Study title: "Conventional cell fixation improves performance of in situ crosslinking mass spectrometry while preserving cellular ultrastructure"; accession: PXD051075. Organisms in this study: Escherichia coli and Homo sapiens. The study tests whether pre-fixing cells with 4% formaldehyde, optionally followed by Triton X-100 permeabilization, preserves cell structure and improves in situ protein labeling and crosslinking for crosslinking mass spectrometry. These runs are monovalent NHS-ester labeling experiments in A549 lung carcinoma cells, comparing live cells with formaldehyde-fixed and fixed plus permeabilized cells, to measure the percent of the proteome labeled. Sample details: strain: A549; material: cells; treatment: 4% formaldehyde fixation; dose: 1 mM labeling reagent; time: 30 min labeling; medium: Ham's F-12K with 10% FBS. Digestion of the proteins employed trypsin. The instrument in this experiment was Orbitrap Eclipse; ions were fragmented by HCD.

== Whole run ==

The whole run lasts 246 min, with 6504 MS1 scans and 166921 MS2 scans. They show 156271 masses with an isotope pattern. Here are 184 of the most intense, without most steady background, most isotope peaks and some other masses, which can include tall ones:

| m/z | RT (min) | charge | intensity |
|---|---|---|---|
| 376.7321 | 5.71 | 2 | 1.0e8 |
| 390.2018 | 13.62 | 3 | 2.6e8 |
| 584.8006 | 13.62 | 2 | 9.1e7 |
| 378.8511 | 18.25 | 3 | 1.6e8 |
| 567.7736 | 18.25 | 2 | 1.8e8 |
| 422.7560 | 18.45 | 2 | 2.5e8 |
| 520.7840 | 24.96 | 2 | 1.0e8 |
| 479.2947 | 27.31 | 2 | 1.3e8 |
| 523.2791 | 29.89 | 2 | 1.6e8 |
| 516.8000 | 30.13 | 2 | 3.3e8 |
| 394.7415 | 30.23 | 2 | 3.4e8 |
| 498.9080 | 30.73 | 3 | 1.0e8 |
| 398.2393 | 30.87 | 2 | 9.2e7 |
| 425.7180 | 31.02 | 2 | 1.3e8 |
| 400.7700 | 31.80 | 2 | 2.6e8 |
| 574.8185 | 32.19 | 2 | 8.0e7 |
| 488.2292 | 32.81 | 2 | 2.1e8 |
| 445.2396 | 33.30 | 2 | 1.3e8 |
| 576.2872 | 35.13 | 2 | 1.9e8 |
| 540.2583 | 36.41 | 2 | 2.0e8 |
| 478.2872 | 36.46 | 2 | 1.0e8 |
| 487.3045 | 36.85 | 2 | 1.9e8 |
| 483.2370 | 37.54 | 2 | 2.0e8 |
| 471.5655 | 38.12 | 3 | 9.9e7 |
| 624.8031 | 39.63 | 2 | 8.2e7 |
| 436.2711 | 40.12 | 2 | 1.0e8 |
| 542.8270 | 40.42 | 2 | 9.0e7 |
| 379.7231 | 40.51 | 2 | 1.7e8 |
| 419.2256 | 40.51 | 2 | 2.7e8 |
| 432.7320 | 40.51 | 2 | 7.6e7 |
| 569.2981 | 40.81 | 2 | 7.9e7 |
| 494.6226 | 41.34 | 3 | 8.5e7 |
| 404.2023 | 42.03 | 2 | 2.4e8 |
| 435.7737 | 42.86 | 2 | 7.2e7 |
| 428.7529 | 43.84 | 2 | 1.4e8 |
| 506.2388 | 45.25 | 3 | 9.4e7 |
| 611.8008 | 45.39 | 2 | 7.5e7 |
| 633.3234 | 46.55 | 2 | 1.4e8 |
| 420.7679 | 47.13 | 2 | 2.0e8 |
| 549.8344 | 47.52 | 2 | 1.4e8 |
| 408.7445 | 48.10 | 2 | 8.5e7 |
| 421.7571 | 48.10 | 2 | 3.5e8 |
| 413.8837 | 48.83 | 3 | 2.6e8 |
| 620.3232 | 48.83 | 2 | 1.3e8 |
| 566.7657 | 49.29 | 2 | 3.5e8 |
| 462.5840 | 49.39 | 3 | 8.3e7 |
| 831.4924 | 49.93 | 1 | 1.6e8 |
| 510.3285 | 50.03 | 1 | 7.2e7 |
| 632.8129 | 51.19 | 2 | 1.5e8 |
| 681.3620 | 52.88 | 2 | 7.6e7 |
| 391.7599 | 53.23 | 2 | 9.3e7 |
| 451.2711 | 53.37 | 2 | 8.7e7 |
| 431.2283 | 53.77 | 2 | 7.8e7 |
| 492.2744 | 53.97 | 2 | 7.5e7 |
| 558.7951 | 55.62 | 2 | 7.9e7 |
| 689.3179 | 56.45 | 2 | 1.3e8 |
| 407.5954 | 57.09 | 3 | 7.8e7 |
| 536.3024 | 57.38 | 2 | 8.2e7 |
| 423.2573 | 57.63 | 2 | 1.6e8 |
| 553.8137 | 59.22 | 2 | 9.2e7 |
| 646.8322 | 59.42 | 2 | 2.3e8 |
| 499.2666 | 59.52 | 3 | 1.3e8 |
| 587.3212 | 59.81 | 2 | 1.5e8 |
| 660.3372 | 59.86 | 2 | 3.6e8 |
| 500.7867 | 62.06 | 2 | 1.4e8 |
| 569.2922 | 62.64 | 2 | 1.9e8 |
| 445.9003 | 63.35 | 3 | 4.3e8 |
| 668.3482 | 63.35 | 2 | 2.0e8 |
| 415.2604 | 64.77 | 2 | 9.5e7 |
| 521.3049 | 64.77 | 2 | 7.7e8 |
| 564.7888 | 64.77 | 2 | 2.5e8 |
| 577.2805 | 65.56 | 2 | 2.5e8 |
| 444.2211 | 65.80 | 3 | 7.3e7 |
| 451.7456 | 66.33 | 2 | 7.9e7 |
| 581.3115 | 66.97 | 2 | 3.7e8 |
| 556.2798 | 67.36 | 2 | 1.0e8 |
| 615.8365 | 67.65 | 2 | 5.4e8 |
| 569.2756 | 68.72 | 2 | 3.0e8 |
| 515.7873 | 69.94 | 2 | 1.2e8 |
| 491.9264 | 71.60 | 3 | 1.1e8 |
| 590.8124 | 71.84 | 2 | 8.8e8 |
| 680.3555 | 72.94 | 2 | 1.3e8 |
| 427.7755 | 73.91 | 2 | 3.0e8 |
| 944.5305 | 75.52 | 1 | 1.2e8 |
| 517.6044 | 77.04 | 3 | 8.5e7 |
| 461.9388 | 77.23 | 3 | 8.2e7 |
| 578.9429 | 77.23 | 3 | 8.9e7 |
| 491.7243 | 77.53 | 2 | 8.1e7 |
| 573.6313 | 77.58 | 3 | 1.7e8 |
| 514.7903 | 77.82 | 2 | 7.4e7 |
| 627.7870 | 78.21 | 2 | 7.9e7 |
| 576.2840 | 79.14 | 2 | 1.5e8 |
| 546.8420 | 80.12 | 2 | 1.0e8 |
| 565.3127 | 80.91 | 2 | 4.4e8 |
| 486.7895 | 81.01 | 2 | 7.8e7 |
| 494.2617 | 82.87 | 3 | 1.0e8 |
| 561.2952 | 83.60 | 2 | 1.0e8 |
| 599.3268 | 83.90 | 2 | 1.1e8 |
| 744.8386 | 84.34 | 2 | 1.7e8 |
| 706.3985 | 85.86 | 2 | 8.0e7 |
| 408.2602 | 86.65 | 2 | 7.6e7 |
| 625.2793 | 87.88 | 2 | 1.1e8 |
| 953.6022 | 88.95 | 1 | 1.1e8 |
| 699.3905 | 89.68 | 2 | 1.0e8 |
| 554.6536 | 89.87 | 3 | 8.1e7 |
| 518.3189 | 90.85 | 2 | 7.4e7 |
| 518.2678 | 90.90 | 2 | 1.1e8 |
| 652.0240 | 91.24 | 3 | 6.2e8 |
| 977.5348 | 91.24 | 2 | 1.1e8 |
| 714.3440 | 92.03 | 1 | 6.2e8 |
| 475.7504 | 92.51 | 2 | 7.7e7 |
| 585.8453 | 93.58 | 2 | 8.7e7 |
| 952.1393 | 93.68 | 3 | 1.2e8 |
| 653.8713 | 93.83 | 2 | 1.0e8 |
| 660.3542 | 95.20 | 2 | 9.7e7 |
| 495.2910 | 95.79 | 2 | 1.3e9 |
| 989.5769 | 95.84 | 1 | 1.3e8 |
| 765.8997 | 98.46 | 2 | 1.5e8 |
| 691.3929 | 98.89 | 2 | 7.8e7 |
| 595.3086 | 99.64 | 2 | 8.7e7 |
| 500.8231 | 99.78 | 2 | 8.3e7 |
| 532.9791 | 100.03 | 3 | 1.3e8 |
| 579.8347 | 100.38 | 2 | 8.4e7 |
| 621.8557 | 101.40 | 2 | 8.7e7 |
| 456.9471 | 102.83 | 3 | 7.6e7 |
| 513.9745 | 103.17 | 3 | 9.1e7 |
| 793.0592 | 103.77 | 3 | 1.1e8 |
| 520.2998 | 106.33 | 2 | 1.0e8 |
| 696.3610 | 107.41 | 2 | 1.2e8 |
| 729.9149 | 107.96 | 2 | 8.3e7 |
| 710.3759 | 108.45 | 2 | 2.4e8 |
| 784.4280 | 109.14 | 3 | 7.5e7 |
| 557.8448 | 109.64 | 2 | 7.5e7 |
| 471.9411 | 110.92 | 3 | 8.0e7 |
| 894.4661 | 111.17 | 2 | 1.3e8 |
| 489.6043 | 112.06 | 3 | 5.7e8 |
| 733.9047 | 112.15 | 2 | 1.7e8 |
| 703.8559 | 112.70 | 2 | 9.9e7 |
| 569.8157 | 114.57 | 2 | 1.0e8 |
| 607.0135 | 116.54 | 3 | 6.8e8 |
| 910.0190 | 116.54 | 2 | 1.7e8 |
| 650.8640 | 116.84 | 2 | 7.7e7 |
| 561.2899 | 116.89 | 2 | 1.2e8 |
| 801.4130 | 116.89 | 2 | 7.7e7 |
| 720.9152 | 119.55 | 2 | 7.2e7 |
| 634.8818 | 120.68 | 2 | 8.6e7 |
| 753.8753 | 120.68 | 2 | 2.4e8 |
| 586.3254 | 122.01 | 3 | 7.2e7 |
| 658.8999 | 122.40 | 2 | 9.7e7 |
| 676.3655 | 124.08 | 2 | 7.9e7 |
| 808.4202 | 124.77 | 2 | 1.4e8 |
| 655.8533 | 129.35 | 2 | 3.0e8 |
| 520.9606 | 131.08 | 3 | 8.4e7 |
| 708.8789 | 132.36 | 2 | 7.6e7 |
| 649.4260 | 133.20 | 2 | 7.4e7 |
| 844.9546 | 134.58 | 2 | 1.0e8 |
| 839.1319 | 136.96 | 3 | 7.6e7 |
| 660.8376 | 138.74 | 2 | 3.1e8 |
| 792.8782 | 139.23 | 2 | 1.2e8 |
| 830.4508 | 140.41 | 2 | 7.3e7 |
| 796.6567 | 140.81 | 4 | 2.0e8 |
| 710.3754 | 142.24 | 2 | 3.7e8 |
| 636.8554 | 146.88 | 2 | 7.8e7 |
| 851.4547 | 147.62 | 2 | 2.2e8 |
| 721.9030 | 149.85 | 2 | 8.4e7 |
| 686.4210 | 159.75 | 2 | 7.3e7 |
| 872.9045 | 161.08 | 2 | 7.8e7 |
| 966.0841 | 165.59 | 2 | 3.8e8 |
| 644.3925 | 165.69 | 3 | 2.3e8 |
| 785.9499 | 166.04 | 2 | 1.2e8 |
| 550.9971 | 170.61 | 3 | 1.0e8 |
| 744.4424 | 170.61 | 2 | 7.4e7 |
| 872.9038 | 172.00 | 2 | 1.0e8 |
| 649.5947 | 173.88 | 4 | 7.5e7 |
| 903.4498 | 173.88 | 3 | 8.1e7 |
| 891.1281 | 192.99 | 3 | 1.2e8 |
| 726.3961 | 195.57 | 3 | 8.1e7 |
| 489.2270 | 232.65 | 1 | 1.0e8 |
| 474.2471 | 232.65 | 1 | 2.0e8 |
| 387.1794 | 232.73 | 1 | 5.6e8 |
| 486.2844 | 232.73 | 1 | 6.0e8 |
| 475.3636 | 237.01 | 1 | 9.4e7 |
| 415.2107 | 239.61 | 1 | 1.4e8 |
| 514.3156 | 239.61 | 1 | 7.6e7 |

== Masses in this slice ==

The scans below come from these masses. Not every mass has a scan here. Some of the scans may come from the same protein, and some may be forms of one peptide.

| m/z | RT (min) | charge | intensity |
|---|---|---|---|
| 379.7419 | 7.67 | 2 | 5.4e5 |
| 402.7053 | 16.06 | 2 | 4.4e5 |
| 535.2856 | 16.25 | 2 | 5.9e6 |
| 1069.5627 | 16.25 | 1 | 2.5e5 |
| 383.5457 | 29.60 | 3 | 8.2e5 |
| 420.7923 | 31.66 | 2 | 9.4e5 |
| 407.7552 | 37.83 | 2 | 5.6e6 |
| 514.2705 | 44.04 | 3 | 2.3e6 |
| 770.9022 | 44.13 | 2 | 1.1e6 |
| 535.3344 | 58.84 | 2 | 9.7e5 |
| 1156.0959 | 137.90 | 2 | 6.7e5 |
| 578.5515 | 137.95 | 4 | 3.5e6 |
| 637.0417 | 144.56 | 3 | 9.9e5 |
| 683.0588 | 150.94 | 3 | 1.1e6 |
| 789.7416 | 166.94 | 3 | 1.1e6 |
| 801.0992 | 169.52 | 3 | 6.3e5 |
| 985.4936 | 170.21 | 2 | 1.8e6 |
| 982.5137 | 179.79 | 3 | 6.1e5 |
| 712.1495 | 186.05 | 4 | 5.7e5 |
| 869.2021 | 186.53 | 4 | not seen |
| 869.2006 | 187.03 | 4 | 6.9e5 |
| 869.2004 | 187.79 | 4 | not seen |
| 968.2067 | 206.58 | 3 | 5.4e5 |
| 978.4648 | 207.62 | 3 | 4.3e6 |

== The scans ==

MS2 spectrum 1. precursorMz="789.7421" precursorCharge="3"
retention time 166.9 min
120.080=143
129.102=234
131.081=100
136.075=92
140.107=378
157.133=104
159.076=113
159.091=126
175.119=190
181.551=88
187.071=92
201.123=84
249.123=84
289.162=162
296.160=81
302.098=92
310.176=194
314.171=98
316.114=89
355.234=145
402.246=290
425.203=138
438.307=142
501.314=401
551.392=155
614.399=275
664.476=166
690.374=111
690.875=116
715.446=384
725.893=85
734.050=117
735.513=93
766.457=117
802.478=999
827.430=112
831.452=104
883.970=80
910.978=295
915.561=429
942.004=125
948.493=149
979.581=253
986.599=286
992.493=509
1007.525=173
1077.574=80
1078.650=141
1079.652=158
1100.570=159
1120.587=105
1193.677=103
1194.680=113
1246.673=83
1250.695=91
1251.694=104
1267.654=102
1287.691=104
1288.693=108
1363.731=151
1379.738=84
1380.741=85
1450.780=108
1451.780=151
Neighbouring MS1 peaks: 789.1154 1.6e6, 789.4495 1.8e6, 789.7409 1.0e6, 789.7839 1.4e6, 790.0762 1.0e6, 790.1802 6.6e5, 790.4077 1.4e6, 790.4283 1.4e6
Proposed peptide: SAEK[Propionyl]EISLWFKPEELVDYK
Confidence in the match: 85%
Source protein: Isoform 3 of Nucleoside diphosphate kinase B (NME2, P22392-2) (or a close relative)
Peak identities: 310.176 y2, 425.203 y3, 992.493 y8, 1120.587 y9, 1267.654 y10, 827.430 y13++, 883.970 y14++, 948.493 y15++, 159.076 b2, 1100.570 b9, 129.102 y1-H2O, 131.081 a2, 120.080 F immonium, 136.075 Y immonium, 159.091 W immonium

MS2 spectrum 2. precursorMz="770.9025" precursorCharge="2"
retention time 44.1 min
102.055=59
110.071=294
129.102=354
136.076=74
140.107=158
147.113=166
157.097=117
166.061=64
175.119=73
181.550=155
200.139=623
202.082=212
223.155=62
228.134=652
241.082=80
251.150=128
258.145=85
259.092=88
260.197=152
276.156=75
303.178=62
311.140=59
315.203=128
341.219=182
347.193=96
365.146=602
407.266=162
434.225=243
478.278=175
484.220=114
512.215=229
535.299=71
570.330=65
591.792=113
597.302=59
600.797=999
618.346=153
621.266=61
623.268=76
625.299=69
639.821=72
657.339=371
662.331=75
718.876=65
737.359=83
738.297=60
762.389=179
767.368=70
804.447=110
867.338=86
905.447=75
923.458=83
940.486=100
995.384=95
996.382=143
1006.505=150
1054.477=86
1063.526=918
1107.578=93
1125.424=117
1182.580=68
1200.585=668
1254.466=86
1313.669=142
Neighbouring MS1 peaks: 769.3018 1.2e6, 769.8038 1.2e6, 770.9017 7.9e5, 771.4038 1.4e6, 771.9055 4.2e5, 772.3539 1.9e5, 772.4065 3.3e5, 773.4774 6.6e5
Proposed peptide: NIIHGSDSVK[Propionyl]SAEK
Confidence in the match: 90%
Source protein: Isoform 3 of Nucleoside diphosphate kinase B (NME2, P22392-2) (or a close relative)
Peak identities: 147.113 y1, 276.156 y2, 347.193 y3, 434.225 y4, 618.346 y5, 804.447 y7, 1006.505 y9, 1063.526 y10, 1200.585 y11, 600.797 y11++, 1313.669 y12, 657.339 y12++, 228.134 b2, 341.219 b3, 478.278 b4, 535.299 b5, 737.359 b7, 923.458 b9, 1107.578 b10, 129.102 y1-H2O, 258.145 y2-H2O, 1182.580 y11-H2O, 591.792 y11-H2O++, 905.447 b9-H2O, 200.139 a2, 762.389 p-NH3++, 223.155 int IH-CO, 251.150 int IH, 102.055 E immonium, 110.071 H immonium

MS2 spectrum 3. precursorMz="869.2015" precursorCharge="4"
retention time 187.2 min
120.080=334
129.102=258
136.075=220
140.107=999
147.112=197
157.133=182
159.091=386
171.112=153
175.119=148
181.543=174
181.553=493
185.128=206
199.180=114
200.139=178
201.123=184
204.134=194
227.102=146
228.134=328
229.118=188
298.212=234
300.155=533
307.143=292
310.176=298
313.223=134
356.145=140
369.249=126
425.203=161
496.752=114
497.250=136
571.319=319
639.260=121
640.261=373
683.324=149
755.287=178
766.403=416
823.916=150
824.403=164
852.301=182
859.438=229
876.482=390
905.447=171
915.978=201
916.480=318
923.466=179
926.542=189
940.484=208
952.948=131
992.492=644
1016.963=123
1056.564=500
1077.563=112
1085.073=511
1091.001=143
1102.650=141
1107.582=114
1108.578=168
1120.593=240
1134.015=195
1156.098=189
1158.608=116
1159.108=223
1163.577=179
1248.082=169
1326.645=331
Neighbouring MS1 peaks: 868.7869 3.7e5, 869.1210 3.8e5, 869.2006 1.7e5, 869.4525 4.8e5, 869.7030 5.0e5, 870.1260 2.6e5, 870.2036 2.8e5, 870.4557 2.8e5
Proposed peptide: NIIHGSDSVK[Propionyl]SAEK[Propionyl]EISLWFKPEELVDYK
Confidence in the match: 25%
Lower-ranked matches: NIIHGSDSVK[Propionyl]SAEKEISLWFK[Propionyl]PEELVDYK 15%
Too few site-determining ions to place the modification firmly.
Source protein: Isoform 3 of Nucleoside diphosphate kinase B (NME2, P22392-2) (or a close relative), if the peptide is right
Peak identities under the best match: 147.112 y1, 310.176 y2, 425.203 y3, 766.403 y6, 992.492 y8, 496.752 y8++, 1120.593 y9, 228.134 b2, 824.403 b8, 923.466 b9, 1107.582 b10, 129.102 y1-H2O, 905.447 b9-H2O, 200.139 a2, 313.223 a3, 1158.608 p+++, 356.145 int PEE, 683.324 int PEELVD, 120.080 F immonium, 136.075 Y immonium, 159.091 W immonium, 497.250 y8++ isotope

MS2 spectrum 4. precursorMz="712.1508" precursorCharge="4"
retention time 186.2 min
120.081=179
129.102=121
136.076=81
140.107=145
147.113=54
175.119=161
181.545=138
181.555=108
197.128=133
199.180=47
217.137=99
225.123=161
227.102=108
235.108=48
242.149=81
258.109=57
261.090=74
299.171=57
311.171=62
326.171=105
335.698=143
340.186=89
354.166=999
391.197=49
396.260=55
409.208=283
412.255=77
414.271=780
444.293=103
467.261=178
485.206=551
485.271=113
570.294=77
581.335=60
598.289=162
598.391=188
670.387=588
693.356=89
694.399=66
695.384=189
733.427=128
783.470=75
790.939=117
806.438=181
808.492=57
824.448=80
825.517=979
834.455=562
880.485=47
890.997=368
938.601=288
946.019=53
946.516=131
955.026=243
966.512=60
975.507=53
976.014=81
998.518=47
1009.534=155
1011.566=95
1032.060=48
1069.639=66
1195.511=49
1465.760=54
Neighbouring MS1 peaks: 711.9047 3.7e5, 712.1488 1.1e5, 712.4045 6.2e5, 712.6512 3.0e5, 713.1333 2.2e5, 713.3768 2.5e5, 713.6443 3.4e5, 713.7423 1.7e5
Proposed peptide: EQKVPEILQLSDALRDNILPELGVR
Confidence in the match: 99%
Source protein: Cysteine--tRNA ligase, cytoplasmic (CARS1, P49589)
Peak identities: 175.119 y1, 444.293 y4, 670.387 y6, 335.698 y6++, 783.470 y7, 733.427 y13++, 790.939 y14++, 834.455 y15++, 890.997 y16++, 955.026 y17++, 1011.566 y18++, 258.109 b2, 485.271 b4, 824.448 b7, 975.507 b17++, 1032.060 b18++, 946.019 y17-H2O++, 946.516 y17-NH3++, 467.261 b4-H2O, 693.356 b6-H2O, 806.438 b7-H2O, 966.512 b17-H2O++, 326.171 int VPE, 340.186 int PEI, 976.014 b17++ isotope

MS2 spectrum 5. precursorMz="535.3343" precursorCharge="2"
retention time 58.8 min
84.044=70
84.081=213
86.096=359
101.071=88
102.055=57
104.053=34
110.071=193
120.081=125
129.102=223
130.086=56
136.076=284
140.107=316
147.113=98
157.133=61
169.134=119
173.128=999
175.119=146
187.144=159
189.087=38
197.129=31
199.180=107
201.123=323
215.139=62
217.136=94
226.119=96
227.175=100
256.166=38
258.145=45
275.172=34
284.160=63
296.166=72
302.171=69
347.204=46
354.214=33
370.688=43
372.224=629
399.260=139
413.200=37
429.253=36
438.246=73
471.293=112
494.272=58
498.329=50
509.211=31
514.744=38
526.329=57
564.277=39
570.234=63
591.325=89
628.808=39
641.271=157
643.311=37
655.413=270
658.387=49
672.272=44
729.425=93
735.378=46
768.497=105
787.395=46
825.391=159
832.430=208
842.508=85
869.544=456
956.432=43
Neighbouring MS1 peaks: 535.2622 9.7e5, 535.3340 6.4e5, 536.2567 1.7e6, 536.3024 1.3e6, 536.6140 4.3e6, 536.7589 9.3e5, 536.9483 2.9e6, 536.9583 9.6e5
Proposed peptide: TVTIK[Propionyl]VPQK
Confidence in the match: 90%
Source protein: Aldehyde dehydrogenase X, mitochondrial (ALDH1B1, P30837)
Peak identities: 147.113 y1, 275.172 y2, 372.224 y3, 471.293 y4, 655.413 y5, 768.497 y6, 869.544 y7, 201.123 b2, 302.171 b3, 129.102 y1-H2O, 130.086 y1-NH3, 258.145 y2-NH3, 354.214 y3-H2O, 284.160 b3-H2O, 173.128 a2, 526.329 p-H2O++, 169.134 int VP-CO, 187.144 int TI-CO, 197.129 int VP, 215.139 int TI, 226.119 int PQ, 399.260 int TIK[Propionyl], 498.329 int VTIK[Propionyl], 84.044 Q-NH3 immonium, 84.081 K-NH3 immonium, 86.096 L/I immonium, 101.071 Q immonium

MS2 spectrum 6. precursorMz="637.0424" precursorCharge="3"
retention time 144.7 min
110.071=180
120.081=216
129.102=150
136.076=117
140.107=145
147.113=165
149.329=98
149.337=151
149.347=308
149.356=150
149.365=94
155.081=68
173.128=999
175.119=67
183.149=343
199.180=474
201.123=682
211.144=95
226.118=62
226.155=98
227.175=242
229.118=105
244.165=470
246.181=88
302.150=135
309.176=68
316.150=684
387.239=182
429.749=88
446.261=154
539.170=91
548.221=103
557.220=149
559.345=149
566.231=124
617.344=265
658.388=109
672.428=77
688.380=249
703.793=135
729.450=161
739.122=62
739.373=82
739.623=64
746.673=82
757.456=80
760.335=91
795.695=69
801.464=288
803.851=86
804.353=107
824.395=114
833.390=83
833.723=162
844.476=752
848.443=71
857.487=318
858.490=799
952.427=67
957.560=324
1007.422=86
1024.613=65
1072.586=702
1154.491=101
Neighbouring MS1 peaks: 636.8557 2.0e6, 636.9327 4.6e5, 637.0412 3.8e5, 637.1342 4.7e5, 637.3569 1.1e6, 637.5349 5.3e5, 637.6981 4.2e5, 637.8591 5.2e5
Proposed peptide: LLIQQNK[Propionyl]NVIAPLMTR isolated at M+1
Confidence in the match: 40%
Source protein: Procollagen-lysine,2-oxoglutarate 5-dioxygenase 1 (PLOD1, Q02809), if the peptide is right
Peak identities: 175.119 y1, 617.344 y5, 309.176 y5++, 688.380 y6, 801.464 y7, 227.175 b2, 858.490 b15-H2O++, 199.180 a2

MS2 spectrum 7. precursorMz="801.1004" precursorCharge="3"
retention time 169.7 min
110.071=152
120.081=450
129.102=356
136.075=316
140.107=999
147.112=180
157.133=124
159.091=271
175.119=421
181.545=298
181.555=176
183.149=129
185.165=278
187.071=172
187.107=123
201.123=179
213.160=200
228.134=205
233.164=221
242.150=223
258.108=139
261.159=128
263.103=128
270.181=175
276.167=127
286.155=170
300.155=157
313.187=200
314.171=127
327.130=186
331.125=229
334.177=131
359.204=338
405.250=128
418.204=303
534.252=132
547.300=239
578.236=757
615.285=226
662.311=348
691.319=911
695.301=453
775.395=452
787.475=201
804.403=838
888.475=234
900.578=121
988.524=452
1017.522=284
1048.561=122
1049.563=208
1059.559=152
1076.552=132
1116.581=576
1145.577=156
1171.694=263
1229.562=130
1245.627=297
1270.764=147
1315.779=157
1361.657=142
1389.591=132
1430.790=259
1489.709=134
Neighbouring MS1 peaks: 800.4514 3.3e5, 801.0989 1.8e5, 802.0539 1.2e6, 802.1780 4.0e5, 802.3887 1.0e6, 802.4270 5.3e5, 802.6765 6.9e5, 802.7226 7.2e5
Proposed peptide: VLGYIQLGQK[Propionyl]EGAK[Propionyl]LLC[Carbamidomethyl]GGER
Confidence in the match: 90%
Source protein: Aldehyde dehydrogenase X, mitochondrial (ALDH1B1, P30837)
Peak identities: 175.119 y1, 418.204 y4, 578.236 y5, 691.319 y6, 804.403 y7, 988.524 y8, 1059.559 y9, 1116.581 y10, 1245.627 y11, 213.160 b2, 270.181 b3, 787.475 b7, 1049.563 b19++, 185.165 a2, 258.108 int EGA, 313.187 int GAK[Propionyl], 334.177 int LGY, 136.075 Y immonium

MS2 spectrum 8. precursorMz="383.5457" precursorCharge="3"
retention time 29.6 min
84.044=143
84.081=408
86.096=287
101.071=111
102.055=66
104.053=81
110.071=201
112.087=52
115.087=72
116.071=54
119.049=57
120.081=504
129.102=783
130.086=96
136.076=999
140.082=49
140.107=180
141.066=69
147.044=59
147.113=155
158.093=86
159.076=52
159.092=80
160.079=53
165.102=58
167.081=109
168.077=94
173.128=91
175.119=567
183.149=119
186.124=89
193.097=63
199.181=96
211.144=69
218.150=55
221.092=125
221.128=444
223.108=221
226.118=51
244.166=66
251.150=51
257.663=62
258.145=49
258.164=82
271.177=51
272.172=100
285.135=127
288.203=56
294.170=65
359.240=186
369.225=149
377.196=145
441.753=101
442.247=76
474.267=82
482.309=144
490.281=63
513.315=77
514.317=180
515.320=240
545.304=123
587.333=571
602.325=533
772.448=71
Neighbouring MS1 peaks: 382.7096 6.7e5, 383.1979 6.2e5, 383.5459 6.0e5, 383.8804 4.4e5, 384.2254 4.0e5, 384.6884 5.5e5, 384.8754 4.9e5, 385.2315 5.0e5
Proposed peptide: TFQGKPIMAR
Confidence in the match: 90%
Source protein: La-related protein 4 (LARP4, Q71RC2)
Peak identities: 175.119 y1, 377.196 y3, 490.281 y4, 587.333 y5, 294.170 y5++, 158.093 y1-NH3, 442.247 y8-NH3++, 221.128 a2, 84.044 Q-NH3 immonium, 84.081 K-NH3 immonium, 86.096 L/I immonium, 101.071 Q immonium, 104.053 M immonium, 112.087 R-NH3 immonium, 120.081 F immonium

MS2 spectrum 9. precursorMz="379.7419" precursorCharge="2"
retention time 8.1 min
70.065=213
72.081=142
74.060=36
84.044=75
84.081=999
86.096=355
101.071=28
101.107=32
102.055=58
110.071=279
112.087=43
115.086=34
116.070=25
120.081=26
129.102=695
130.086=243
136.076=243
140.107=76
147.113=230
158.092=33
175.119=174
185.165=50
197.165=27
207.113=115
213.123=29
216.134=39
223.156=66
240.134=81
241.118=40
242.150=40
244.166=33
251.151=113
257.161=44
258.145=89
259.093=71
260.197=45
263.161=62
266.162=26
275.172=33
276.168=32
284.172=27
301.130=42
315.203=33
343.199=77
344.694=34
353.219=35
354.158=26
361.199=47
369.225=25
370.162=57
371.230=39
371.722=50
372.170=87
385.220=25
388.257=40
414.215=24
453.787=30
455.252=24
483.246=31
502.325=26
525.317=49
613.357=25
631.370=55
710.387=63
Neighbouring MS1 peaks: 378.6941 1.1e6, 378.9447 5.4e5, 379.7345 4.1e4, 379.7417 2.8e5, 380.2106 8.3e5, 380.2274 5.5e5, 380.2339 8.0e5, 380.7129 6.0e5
Proposed peptide: KAGLLEK
Confidence in the match: 20%
Lower-ranked matches: GLSLQIK 10%
The fragments do not clearly separate these candidates.
Source protein: Arginase-1 (ARG1, P05089), if the peptide is right
Peak identities under the best match: 147.113 y1, 502.325 y4, 257.161 b3, 129.102 y1-H2O, 130.086 y1-NH3, 258.145 y2-H2O, 613.357 y6-NH3, 240.134 b3-NH3, 353.219 b4-NH3, 101.107 a1, 371.230 p-NH3++, 84.044 E-H2O immonium, 84.081 K-NH3 immonium, 86.096 L/I immonium, 102.055 E immonium

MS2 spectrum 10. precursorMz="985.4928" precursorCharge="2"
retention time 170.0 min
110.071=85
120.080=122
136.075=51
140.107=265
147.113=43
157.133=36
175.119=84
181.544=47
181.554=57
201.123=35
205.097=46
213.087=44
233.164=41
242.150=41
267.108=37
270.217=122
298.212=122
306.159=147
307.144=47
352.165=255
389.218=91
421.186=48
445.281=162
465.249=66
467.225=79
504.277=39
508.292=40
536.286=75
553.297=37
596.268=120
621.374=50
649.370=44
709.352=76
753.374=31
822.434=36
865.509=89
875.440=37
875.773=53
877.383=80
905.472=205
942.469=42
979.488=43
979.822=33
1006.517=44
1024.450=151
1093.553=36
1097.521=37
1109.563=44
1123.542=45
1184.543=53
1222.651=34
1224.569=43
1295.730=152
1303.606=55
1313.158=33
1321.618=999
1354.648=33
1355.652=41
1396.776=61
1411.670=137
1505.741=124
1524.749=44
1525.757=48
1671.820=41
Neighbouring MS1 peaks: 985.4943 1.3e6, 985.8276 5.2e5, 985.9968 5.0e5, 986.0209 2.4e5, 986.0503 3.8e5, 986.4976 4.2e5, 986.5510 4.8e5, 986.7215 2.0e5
Proposed peptide: GFFIK[Propionyl]PTVFGGVQDDMR
Confidence in the match: 90%
Source protein: Aldehyde dehydrogenase X, mitochondrial (ALDH1B1, P30837)
Peak identities: 175.119 y1, 306.159 y2, 421.186 y3, 877.383 y8, 1024.450 y9, 1224.569 y11, 1321.618 y12, 1505.741 y13, 753.374 y13++, 205.097 b2, 352.165 b3, 465.249 b4, 649.370 b5, 1303.606 y12-H2O, 621.374 a5, 201.123 int TV, 270.217 int IK[Propionyl]-CO, 298.212 int IK[Propionyl], 445.281 int FIK[Propionyl], 120.080 F immonium

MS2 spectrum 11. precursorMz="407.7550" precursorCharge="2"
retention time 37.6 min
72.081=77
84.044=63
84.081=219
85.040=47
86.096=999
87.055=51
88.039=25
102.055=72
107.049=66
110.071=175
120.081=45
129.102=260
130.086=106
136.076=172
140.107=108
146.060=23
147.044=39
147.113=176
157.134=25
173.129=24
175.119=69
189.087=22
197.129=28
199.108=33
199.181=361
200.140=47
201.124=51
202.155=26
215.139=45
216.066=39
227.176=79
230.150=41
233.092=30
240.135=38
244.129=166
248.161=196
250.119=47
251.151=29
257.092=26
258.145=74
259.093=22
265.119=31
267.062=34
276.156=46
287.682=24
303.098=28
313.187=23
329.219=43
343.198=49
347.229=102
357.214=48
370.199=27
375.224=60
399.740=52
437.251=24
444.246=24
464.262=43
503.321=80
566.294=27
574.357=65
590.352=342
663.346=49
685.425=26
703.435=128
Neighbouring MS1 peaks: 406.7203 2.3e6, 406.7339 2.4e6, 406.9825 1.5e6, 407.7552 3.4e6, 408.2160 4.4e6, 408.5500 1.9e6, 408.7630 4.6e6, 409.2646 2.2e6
Proposed peptide: no peptide assigned

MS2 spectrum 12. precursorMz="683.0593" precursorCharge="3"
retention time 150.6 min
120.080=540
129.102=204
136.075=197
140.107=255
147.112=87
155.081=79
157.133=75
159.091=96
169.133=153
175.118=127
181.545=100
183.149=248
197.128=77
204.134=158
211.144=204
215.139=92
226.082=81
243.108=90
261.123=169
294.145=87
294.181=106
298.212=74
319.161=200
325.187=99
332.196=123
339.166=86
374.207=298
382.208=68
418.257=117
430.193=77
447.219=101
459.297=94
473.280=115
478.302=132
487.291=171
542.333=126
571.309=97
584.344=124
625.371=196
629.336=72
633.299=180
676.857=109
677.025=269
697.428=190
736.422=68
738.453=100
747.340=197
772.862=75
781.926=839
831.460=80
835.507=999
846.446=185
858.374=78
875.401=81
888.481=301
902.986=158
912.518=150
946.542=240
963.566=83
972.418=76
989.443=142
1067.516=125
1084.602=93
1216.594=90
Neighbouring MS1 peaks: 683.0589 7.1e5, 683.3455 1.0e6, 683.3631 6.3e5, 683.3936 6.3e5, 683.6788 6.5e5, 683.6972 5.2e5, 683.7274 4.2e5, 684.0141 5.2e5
Proposed peptide: IAKEEIFGPVQPLFK[Propionyl]FK
Confidence in the match: 90%
Source protein: Aldehyde dehydrogenase X, mitochondrial (ALDH1B1, P30837)
Peak identities: 147.112 y1, 294.181 y2, 478.302 y3, 625.371 y4, 738.453 y5, 835.507 y6, 418.257 y6++, 963.566 y7, 571.309 b5, 831.460 b7, 888.481 b8, 1084.602 b10, 129.102 y1-H2O, 946.542 y7-NH3, 157.133 a2, 325.187 int PVQ, 382.208 int GPVQ, 542.333 int PLFK[Propionyl], 120.080 F immonium

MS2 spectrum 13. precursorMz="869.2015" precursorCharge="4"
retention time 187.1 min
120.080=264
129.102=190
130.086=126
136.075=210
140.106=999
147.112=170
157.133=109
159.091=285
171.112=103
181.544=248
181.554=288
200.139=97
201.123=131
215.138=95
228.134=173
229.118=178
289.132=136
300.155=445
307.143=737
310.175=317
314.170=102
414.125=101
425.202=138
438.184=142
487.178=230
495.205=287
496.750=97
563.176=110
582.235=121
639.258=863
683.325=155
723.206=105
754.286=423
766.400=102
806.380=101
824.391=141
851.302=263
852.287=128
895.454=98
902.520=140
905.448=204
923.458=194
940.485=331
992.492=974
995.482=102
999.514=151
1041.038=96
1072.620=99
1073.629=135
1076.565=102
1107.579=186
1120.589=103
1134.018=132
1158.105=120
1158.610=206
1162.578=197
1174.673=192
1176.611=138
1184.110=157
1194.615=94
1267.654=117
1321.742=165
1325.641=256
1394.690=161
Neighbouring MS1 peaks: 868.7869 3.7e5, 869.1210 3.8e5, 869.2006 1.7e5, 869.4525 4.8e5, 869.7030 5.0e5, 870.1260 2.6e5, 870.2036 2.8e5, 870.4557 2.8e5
Relative to scan 1, the neutral mass is about 1106.57 Da heavier. Shared peaks include that scan's y2, y3, y8, y9 and y10.
Proposed peptide: NIIHGSDSVK[Propionyl]SAEK[Propionyl]EISLWFKPEELVDYK
Confidence in the match: 85%
Lower-ranked matches: NIIHGSDSVK[Propionyl]SAEKEISLWFK[Propionyl]PEELVDYK 5%
Too few site-determining ions to place the modification firmly.
Source protein: Isoform 3 of Nucleoside diphosphate kinase B (NME2, P22392-2) (or a close relative)
Peak identities under the best match: 147.112 y1, 310.175 y2, 425.202 y3, 766.400 y6, 992.492 y8, 496.750 y8++, 1120.589 y9, 1267.654 y10, 1184.110 y19++, 999.514 y25+++, 228.134 b2, 824.391 b8, 923.458 b9, 1107.579 b10, 1194.615 b11, 1394.690 b13, 129.102 y1-H2O, 130.086 y1-NH3, 806.380 b8-H2O, 905.448 b9-H2O, 1176.611 b11-H2O, 200.139 a2, 683.325 int PEELVD, 120.080 F immonium, 136.075 Y immonium, 159.091 W immonium

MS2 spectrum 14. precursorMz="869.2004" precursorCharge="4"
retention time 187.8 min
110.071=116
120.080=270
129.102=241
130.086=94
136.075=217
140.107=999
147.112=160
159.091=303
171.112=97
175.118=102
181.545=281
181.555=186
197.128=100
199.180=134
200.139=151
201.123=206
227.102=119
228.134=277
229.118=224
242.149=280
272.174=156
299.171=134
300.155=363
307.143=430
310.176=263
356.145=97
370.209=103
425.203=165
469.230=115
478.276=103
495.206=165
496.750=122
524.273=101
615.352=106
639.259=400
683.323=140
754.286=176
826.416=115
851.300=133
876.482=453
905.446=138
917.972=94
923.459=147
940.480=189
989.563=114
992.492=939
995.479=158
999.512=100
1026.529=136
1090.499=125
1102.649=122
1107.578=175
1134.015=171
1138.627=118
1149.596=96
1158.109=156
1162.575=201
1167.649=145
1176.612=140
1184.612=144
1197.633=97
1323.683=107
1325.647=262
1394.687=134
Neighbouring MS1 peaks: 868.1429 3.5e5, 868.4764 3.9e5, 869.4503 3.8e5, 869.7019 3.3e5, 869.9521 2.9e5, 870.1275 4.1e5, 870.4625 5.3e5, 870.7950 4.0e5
Proposed peptide: NIIHGSDSVK[Propionyl]SAEKEISLWFK[Propionyl]PEELVDYK
Confidence in the match: 35%
Source protein: Isoform 3 of Nucleoside diphosphate kinase B (NME2, P22392-2) (or a close relative), if the peptide is right
Peak identities: 147.112 y1, 310.176 y2, 425.203 y3, 524.273 y4, 992.492 y8, 496.750 y8++, 1176.612 y9, 1323.683 y10, 999.512 y25+++, 228.134 b2, 478.276 b4, 923.459 b9, 1107.578 b10, 1394.687 b13, 826.416 b15++, 1149.596 b20++, 129.102 y1-H2O, 130.086 y1-NH3, 905.446 b9-H2O, 200.139 a2, 356.145 int PEE, 469.230 int PEEL, 683.323 int PEELVD, 110.071 H immonium, 120.080 F immonium, 136.075 Y immonium, 159.091 W immonium

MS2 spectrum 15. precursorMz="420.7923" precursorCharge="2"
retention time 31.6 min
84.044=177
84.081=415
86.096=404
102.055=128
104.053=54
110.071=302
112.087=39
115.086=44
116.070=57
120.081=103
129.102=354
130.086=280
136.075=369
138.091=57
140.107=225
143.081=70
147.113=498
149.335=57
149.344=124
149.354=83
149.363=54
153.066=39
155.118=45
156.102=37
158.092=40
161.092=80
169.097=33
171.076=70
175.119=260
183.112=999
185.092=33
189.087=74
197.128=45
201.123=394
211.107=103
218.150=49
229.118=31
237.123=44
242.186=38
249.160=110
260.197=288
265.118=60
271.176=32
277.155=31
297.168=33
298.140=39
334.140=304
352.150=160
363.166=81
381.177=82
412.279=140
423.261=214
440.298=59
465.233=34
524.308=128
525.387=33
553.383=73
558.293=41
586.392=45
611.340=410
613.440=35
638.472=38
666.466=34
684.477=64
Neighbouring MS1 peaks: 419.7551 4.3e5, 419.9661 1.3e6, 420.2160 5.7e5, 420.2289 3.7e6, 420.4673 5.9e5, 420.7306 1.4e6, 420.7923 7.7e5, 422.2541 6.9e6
Proposed peptide: RAVIILR
Confidence in the match: 90%
Source protein: RNA demethylase ALKBH5 (ALKBH5, Q6P6C2)
Peak identities: 175.119 y1, 613.440 y5, 684.477 y6, 440.298 b4, 553.383 b5, 666.466 b6, 158.092 y1-NH3, 271.176 y2-NH3, 525.387 a5, 638.472 a6, 412.279 p-NH3++, 86.096 L/I immonium, 112.087 R-NH3 immonium

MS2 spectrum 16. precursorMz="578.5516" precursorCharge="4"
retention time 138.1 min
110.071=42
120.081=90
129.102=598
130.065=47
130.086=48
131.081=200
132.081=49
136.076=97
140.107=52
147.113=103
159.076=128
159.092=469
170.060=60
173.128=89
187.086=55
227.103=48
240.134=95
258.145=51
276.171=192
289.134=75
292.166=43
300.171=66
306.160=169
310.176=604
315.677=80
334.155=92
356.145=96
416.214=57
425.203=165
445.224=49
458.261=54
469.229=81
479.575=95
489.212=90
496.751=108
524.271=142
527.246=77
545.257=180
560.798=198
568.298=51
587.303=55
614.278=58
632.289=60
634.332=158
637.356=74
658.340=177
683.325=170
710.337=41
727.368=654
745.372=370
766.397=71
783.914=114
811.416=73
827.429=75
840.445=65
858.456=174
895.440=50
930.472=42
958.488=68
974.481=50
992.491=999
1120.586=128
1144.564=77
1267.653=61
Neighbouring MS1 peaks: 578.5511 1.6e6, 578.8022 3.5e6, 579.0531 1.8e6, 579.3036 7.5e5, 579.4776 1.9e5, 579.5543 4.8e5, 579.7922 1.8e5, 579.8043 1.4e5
Against scan 1, the neutral mass is about 56.03 Da lighter. Recurring here: scan 1's b2, y2, y3, y8, y9, y10 and y13++.
Proposed peptide: SAEKEISLWFKPEELVDYK
Confidence in the match: 99%
Source protein: Isoform 3 of Nucleoside diphosphate kinase B (NME2, P22392-2) (or a close relative)
Peak identities: 147.113 y1, 310.176 y2, 425.203 y3, 524.271 y4, 637.356 y5, 766.397 y6, 895.440 y7, 992.491 y8, 496.751 y8++, 1120.586 y9, 560.798 y9++, 1267.653 y10, 634.332 y10++, 727.368 y11++, 783.914 y12++, 827.429 y13++, 159.076 b2, 416.214 b4, 545.257 b5, 658.340 b6, 745.372 b7, 858.456 b8, 129.102 y1-H2O, 130.086 y1-NH3, 292.166 y2-H2O, 974.481 y8-H2O, 527.246 b5-H2O, 840.445 b8-H2O, 587.303 b10-H2O++, 131.081 a2, 227.103 int PE, 240.134 int EK-H2O, 258.145 int EK, 276.171 int FK, 300.171 int LW, 306.160 int WF-CO, 334.155 int WF, 356.145 int PEE, 458.261 int KEIS, 469.229 int PEEL, 568.298 int PEELV, 683.325 int PEELVD, 120.081 F immonium, 136.076 Y immonium, 159.092 W immonium

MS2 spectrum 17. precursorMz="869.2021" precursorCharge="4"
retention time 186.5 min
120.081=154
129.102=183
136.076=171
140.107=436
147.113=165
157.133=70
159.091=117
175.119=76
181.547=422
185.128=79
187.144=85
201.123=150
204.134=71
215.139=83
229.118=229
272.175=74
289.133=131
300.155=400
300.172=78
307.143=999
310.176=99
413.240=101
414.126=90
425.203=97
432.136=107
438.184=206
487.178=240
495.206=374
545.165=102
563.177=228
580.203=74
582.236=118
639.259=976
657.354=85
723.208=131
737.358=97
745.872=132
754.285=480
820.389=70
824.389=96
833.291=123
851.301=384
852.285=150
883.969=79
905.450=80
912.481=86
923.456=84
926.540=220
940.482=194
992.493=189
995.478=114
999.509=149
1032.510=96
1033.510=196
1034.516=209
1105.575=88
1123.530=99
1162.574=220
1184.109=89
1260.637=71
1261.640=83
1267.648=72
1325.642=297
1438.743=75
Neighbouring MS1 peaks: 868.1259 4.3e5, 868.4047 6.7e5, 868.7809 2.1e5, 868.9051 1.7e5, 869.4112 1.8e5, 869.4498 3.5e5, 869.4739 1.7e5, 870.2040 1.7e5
Proposed peptide: NIIHGSDSVK[Propionyl]SAEK[Propionyl]EISLWFKPEELVDYK
Confidence in the match: 35%
Source protein: Isoform 3 of Nucleoside diphosphate kinase B (NME2, P22392-2) (or a close relative), if the peptide is right
Peak identities: 147.113 y1, 310.176 y2, 425.203 y3, 992.493 y8, 1267.648 y10, 883.969 y14++, 1184.109 y19++, 999.509 y25+++, 737.358 b7, 824.389 b8, 923.456 b9, 129.102 y1-H2O, 905.450 b9-H2O, 120.081 F immonium, 136.076 Y immonium, 159.091 W immonium

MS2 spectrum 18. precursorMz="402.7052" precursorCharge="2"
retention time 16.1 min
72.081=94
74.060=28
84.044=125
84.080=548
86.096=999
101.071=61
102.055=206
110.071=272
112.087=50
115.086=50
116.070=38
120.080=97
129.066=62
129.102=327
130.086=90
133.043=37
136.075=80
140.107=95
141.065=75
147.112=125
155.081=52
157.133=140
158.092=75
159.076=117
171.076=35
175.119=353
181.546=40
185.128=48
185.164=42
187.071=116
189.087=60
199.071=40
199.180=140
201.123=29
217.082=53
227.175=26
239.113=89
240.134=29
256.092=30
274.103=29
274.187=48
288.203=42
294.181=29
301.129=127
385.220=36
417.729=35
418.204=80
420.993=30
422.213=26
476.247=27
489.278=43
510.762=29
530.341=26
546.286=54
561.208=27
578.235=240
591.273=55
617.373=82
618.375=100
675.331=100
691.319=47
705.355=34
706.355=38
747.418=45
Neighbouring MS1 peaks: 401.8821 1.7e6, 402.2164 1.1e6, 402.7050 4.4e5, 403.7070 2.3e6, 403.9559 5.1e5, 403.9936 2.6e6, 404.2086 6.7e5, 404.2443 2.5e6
Relative to scan 7, this peptide measures about 1596.88 Da lighter. The peaks in common include that scan's y1, y4, y5 and y6.
Proposed peptide: LLC[Carbamidomethyl]GGER
Confidence in the match: 99%
Source protein: Aldehyde dehydrogenase X, mitochondrial (ALDH1B1, P30837)
Peak identities: 175.119 y1, 418.204 y4, 578.235 y5, 691.319 y6, 227.175 b2, 158.092 y1-NH3, 561.208 y5-NH3, 199.180 a2, 84.044 E-H2O immonium, 86.096 L/I immonium, 102.055 E immonium, 112.087 R-NH3 immonium, 133.043 C(cam) immonium

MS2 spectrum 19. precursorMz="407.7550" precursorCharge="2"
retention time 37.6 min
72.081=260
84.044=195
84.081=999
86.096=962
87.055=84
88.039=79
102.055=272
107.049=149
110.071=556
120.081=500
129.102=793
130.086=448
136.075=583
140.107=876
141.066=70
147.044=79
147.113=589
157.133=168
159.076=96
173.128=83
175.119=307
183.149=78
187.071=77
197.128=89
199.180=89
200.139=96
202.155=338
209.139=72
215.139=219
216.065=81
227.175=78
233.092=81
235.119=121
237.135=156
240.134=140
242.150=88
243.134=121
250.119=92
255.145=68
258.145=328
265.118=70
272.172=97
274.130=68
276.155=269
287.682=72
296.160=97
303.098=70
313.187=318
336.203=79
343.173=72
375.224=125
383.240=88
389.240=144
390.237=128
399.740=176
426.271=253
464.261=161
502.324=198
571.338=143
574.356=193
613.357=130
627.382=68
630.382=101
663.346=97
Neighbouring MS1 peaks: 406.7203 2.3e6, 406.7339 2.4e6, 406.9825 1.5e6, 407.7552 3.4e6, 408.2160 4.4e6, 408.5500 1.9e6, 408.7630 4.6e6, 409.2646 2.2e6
Proposed peptide: QLAILEK
Confidence in the match: 30%
Lower-ranked matches: LQALLEK 30%; K[Propionyl]AGLLEK 5%
The fragments do not clearly separate these candidates.
Peak identities under the best match: 147.113 y1, 276.155 y2, 389.240 y3, 502.324 y4, 242.150 b2, 313.187 b3, 426.271 b4, 129.102 y1-H2O, 130.086 y1-NH3, 258.145 y2-H2O, 296.160 b3-NH3, 84.044 E-H2O immonium, 84.081 K-NH3 immonium, 86.096 L/I immonium, 102.055 E immonium

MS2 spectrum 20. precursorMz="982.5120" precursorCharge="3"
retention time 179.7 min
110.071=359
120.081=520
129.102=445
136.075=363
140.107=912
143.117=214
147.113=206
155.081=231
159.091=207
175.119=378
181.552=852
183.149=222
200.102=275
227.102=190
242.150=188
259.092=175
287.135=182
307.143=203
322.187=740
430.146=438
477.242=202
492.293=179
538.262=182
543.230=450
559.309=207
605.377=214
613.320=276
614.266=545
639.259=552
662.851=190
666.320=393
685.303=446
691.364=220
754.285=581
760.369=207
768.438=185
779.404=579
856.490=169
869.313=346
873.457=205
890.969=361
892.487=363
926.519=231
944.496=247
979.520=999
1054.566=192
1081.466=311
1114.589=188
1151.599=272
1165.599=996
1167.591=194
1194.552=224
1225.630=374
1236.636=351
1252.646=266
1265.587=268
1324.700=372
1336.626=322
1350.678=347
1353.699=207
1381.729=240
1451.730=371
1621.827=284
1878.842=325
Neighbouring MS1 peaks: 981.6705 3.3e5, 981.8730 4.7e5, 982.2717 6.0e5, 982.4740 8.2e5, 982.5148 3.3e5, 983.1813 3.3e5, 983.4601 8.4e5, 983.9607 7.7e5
Proposed peptide: K[Propionyl]GLHLYGTQGNVGLTNAWSIIQTDFR
Confidence in the match: 75%
Lower-ranked matches: [Propionyl]-KGLHLYGTQGNVGLTNAWSIIQTDFR 10%
Too few site-determining ions to place the modification firmly.
Source protein: Tetraspanin-4 (TSPAN4, O14817)
Peak identities under the best match: 175.119 y1, 322.187 y2, 538.262 y4, 666.320 y5, 779.404 y6, 892.487 y7, 979.520 y8, 1165.599 y9, 1236.636 y10, 1350.678 y11, 1451.730 y12, 1621.827 y14, 242.150 b2, 492.293 b4, 605.377 b5, 768.438 b6, 1054.566 b9, 1225.630 b11, 613.320 b11++, 1324.700 b12, 662.851 b12++, 1381.729 b13, 691.364 b13++, 890.969 b17++, 287.135 int GTQ, 110.071 H immonium, 120.081 F immonium, 136.075 Y immonium, 159.091 W immonium

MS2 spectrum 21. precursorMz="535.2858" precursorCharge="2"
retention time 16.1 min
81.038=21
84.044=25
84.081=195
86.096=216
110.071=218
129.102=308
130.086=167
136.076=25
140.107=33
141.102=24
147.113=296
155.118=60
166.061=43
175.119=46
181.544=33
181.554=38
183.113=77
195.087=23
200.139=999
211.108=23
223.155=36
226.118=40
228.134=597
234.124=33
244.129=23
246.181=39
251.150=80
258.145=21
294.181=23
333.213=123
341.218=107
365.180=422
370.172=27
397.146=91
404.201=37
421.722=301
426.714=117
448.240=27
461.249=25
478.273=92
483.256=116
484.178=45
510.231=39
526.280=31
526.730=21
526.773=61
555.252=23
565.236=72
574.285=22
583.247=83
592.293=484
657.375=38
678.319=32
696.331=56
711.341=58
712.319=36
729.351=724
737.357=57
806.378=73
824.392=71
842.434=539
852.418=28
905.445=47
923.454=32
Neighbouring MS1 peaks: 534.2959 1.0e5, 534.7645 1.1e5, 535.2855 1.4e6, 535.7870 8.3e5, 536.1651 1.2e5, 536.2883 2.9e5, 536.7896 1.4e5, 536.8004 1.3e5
Compared with scan 2, the neutral mass is about 471.23 Da lighter. Shared peaks include that scan's b2, b3, b4, b7, b9 and y1. Moved by the same mass, divided by the ion's charge: that scan's y7 to 333.213 (y3 here), y10 to 592.293 (y6 here), y11 to 729.351 (y7 here), y11++ to 365.180 (y7++ here), y12 to 842.434 (y8 here).
Proposed peptide: NIIHGSDSVK
Confidence in the match: 99%
Source protein: Isoform 3 of Nucleoside diphosphate kinase B (NME2, P22392-2) (or a close relative)
Peak identities: 147.113 y1, 246.181 y2, 333.213 y3, 448.240 y4, 592.293 y6, 729.351 y7, 365.180 y7++, 842.434 y8, 421.722 y8++, 228.134 b2, 341.218 b3, 478.273 b4, 737.357 b7, 824.392 b8, 923.454 b9, 129.102 y1-H2O, 130.086 y1-NH3, 574.285 y6-H2O, 711.341 y7-H2O, 712.319 y7-NH3, 211.108 b2-NH3, 461.249 b4-NH3, 806.378 b8-H2O, 905.445 b9-H2O, 200.139 a2, 526.280 p-H2O++, 526.773 p-NH3++, 195.087 int HG, 223.155 int IH-CO, 251.150 int IH, 397.146 int HGSD, 84.081 K-NH3 immonium, 86.096 L/I immonium, 110.071 H immonium

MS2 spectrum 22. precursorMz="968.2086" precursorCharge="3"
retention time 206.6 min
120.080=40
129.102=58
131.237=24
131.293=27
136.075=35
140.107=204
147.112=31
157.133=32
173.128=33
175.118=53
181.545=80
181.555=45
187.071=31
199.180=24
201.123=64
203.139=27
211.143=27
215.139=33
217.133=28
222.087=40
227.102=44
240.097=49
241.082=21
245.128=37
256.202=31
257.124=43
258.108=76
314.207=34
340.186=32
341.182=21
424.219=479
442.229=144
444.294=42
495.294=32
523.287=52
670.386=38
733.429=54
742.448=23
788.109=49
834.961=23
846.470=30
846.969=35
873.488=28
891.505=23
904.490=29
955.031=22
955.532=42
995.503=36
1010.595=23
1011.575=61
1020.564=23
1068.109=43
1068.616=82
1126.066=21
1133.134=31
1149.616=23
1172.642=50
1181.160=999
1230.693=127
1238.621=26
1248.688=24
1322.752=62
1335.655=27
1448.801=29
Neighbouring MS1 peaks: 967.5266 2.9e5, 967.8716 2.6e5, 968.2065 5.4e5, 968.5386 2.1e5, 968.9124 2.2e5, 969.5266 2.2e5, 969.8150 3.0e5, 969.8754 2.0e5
Proposed peptide: EQK[Propionyl]VPEILQLSDALRDNILPELGVR isolated at M+1
Confidence in the match: 40%
Source protein: Cysteine--tRNA ligase, cytoplasmic (CARS1, P49589), if the peptide is right
Peak identities: 175.118 y1, 444.294 y4, 670.386 y6, 1010.595 y9, 733.429 y13++, 955.031 y17++, 1011.575 y18++, 1068.109 y19++, 1181.160 y21++, 1230.693 y22++, 1322.752 y23++, 258.108 b2, 442.229 b3, 1448.801 y13-NH3, 1172.642 y21-NH3++, 240.097 b2-H2O, 241.082 b2-NH3, 424.219 b3-H2O, 523.287 b4-H2O, 173.128 int LS-CO, 187.071 int DA, 201.123 int LS, 211.143 int LP, 227.102 int PE, 340.186 int PEI, 955.532 y17++ isotope, 1068.616 y19++ isotope

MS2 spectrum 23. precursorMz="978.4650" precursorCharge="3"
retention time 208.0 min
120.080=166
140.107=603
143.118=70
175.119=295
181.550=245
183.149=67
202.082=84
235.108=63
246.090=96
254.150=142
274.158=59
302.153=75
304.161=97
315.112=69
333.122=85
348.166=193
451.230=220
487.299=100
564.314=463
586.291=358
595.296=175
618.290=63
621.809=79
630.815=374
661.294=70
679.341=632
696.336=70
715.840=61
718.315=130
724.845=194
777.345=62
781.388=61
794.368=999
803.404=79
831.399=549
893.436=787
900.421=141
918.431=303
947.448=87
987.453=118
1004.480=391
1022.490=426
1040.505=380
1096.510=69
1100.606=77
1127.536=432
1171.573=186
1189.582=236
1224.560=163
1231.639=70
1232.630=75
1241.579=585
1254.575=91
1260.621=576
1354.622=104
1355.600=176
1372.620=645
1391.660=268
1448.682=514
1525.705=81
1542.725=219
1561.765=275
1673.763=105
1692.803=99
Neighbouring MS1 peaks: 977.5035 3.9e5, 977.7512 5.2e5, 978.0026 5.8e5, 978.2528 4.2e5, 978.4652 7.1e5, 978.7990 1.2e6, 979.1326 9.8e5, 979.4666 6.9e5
Proposed peptide: no reliable match

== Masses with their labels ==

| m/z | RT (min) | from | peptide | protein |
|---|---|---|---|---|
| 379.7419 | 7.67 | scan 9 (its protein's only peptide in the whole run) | KAGLLEK (only a guess) | ARG1, if the peptide is right (rests on one peptide) |
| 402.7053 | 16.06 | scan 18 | LLC[Carbamidomethyl]GGER | ALDH1B1 |
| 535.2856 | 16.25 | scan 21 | NIIHGSDSVK | NME2 (or a close relative) |
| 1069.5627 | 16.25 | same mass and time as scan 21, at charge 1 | NIIHGSDSVK | NME2 (or a close relative) |
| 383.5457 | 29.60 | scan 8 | TFQGKPIMAR | LARP4 |
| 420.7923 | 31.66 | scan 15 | RAVIILR | ALKBH5 |
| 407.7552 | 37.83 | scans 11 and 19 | QLAILEK (only a guess) | - |
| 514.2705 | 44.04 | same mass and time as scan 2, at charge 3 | NIIHGSDSVK[Propionyl]SAEK | NME2 (or a close relative) |
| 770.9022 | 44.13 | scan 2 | NIIHGSDSVK[Propionyl]SAEK | NME2 (or a close relative) |
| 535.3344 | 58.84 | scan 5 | TVTIK[Propionyl]VPQK | ALDH1B1 |
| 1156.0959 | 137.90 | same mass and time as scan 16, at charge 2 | SAEKEISLWFKPEELVDYK | NME2 (or a close relative) |
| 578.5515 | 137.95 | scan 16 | SAEKEISLWFKPEELVDYK | NME2 (or a close relative) |
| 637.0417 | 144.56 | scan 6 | LLIQQNK[Propionyl]NVIAPLMTR isolated at M+1 (only a guess) | PLOD1, if the peptide is right |
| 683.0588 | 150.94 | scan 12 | IAKEEIFGPVQPLFK[Propionyl]FK | ALDH1B1 |
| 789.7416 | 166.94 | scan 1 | SAEK[Propionyl]EISLWFKPEELVDYK | NME2 (or a close relative) |
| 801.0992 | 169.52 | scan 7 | VLGYIQLGQK[Propionyl]EGAK[Propionyl]LLC[Carbamidomethyl]GGER | ALDH1B1 |
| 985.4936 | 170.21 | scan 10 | GFFIK[Propionyl]PTVFGGVQDDMR | ALDH1B1 |
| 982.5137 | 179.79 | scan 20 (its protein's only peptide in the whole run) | K[Propionyl]GLHLYGTQGNVGLTNAWSIIQTDFR (site uncertain) | TSPAN4 (rests on one peptide) |
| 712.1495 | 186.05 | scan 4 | EQKVPEILQLSDALRDNILPELGVR | CARS1 |
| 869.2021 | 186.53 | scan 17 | NIIHGSDSVK[Propionyl]SAEK[Propionyl]EISLWFKPEELVDYK (only a guess) | NME2 (or a close relative), if the peptide is right |
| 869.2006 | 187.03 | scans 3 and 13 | NIIHGSDSVK[Propionyl]SAEK[Propionyl]EISLWFKPEELVDYK (site uncertain) | NME2 (or a close relative) |
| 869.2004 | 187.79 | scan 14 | NIIHGSDSVK[Propionyl]SAEKEISLWFK[Propionyl]PEELVDYK (only a guess) | NME2 (or a close relative), if the peptide is right |
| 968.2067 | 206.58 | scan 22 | EQK[Propionyl]VPEILQLSDALRDNILPELGVR isolated at M+1 (only a guess) | CARS1, if the peptide is right |
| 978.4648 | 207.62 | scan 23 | unknown | - |

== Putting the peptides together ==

- Scans 1, 2, 13, 16 and 21: 4 peptides of Isoform 3 of Nucleoside diphosphate kinase B (NME2, P22392-2). These scans cover residues 230-258 of its 267 residues. Each could also come from a close relative. Scans 3, 14 and 17 may belong here too.
- Scans 5, 7, 10, 12 and 18: 5 peptides of Aldehyde dehydrogenase X, mitochondrial (ALDH1B1, P30837). These scans cover residues 370-390, 395-428 and 507-515 of its 517 residues.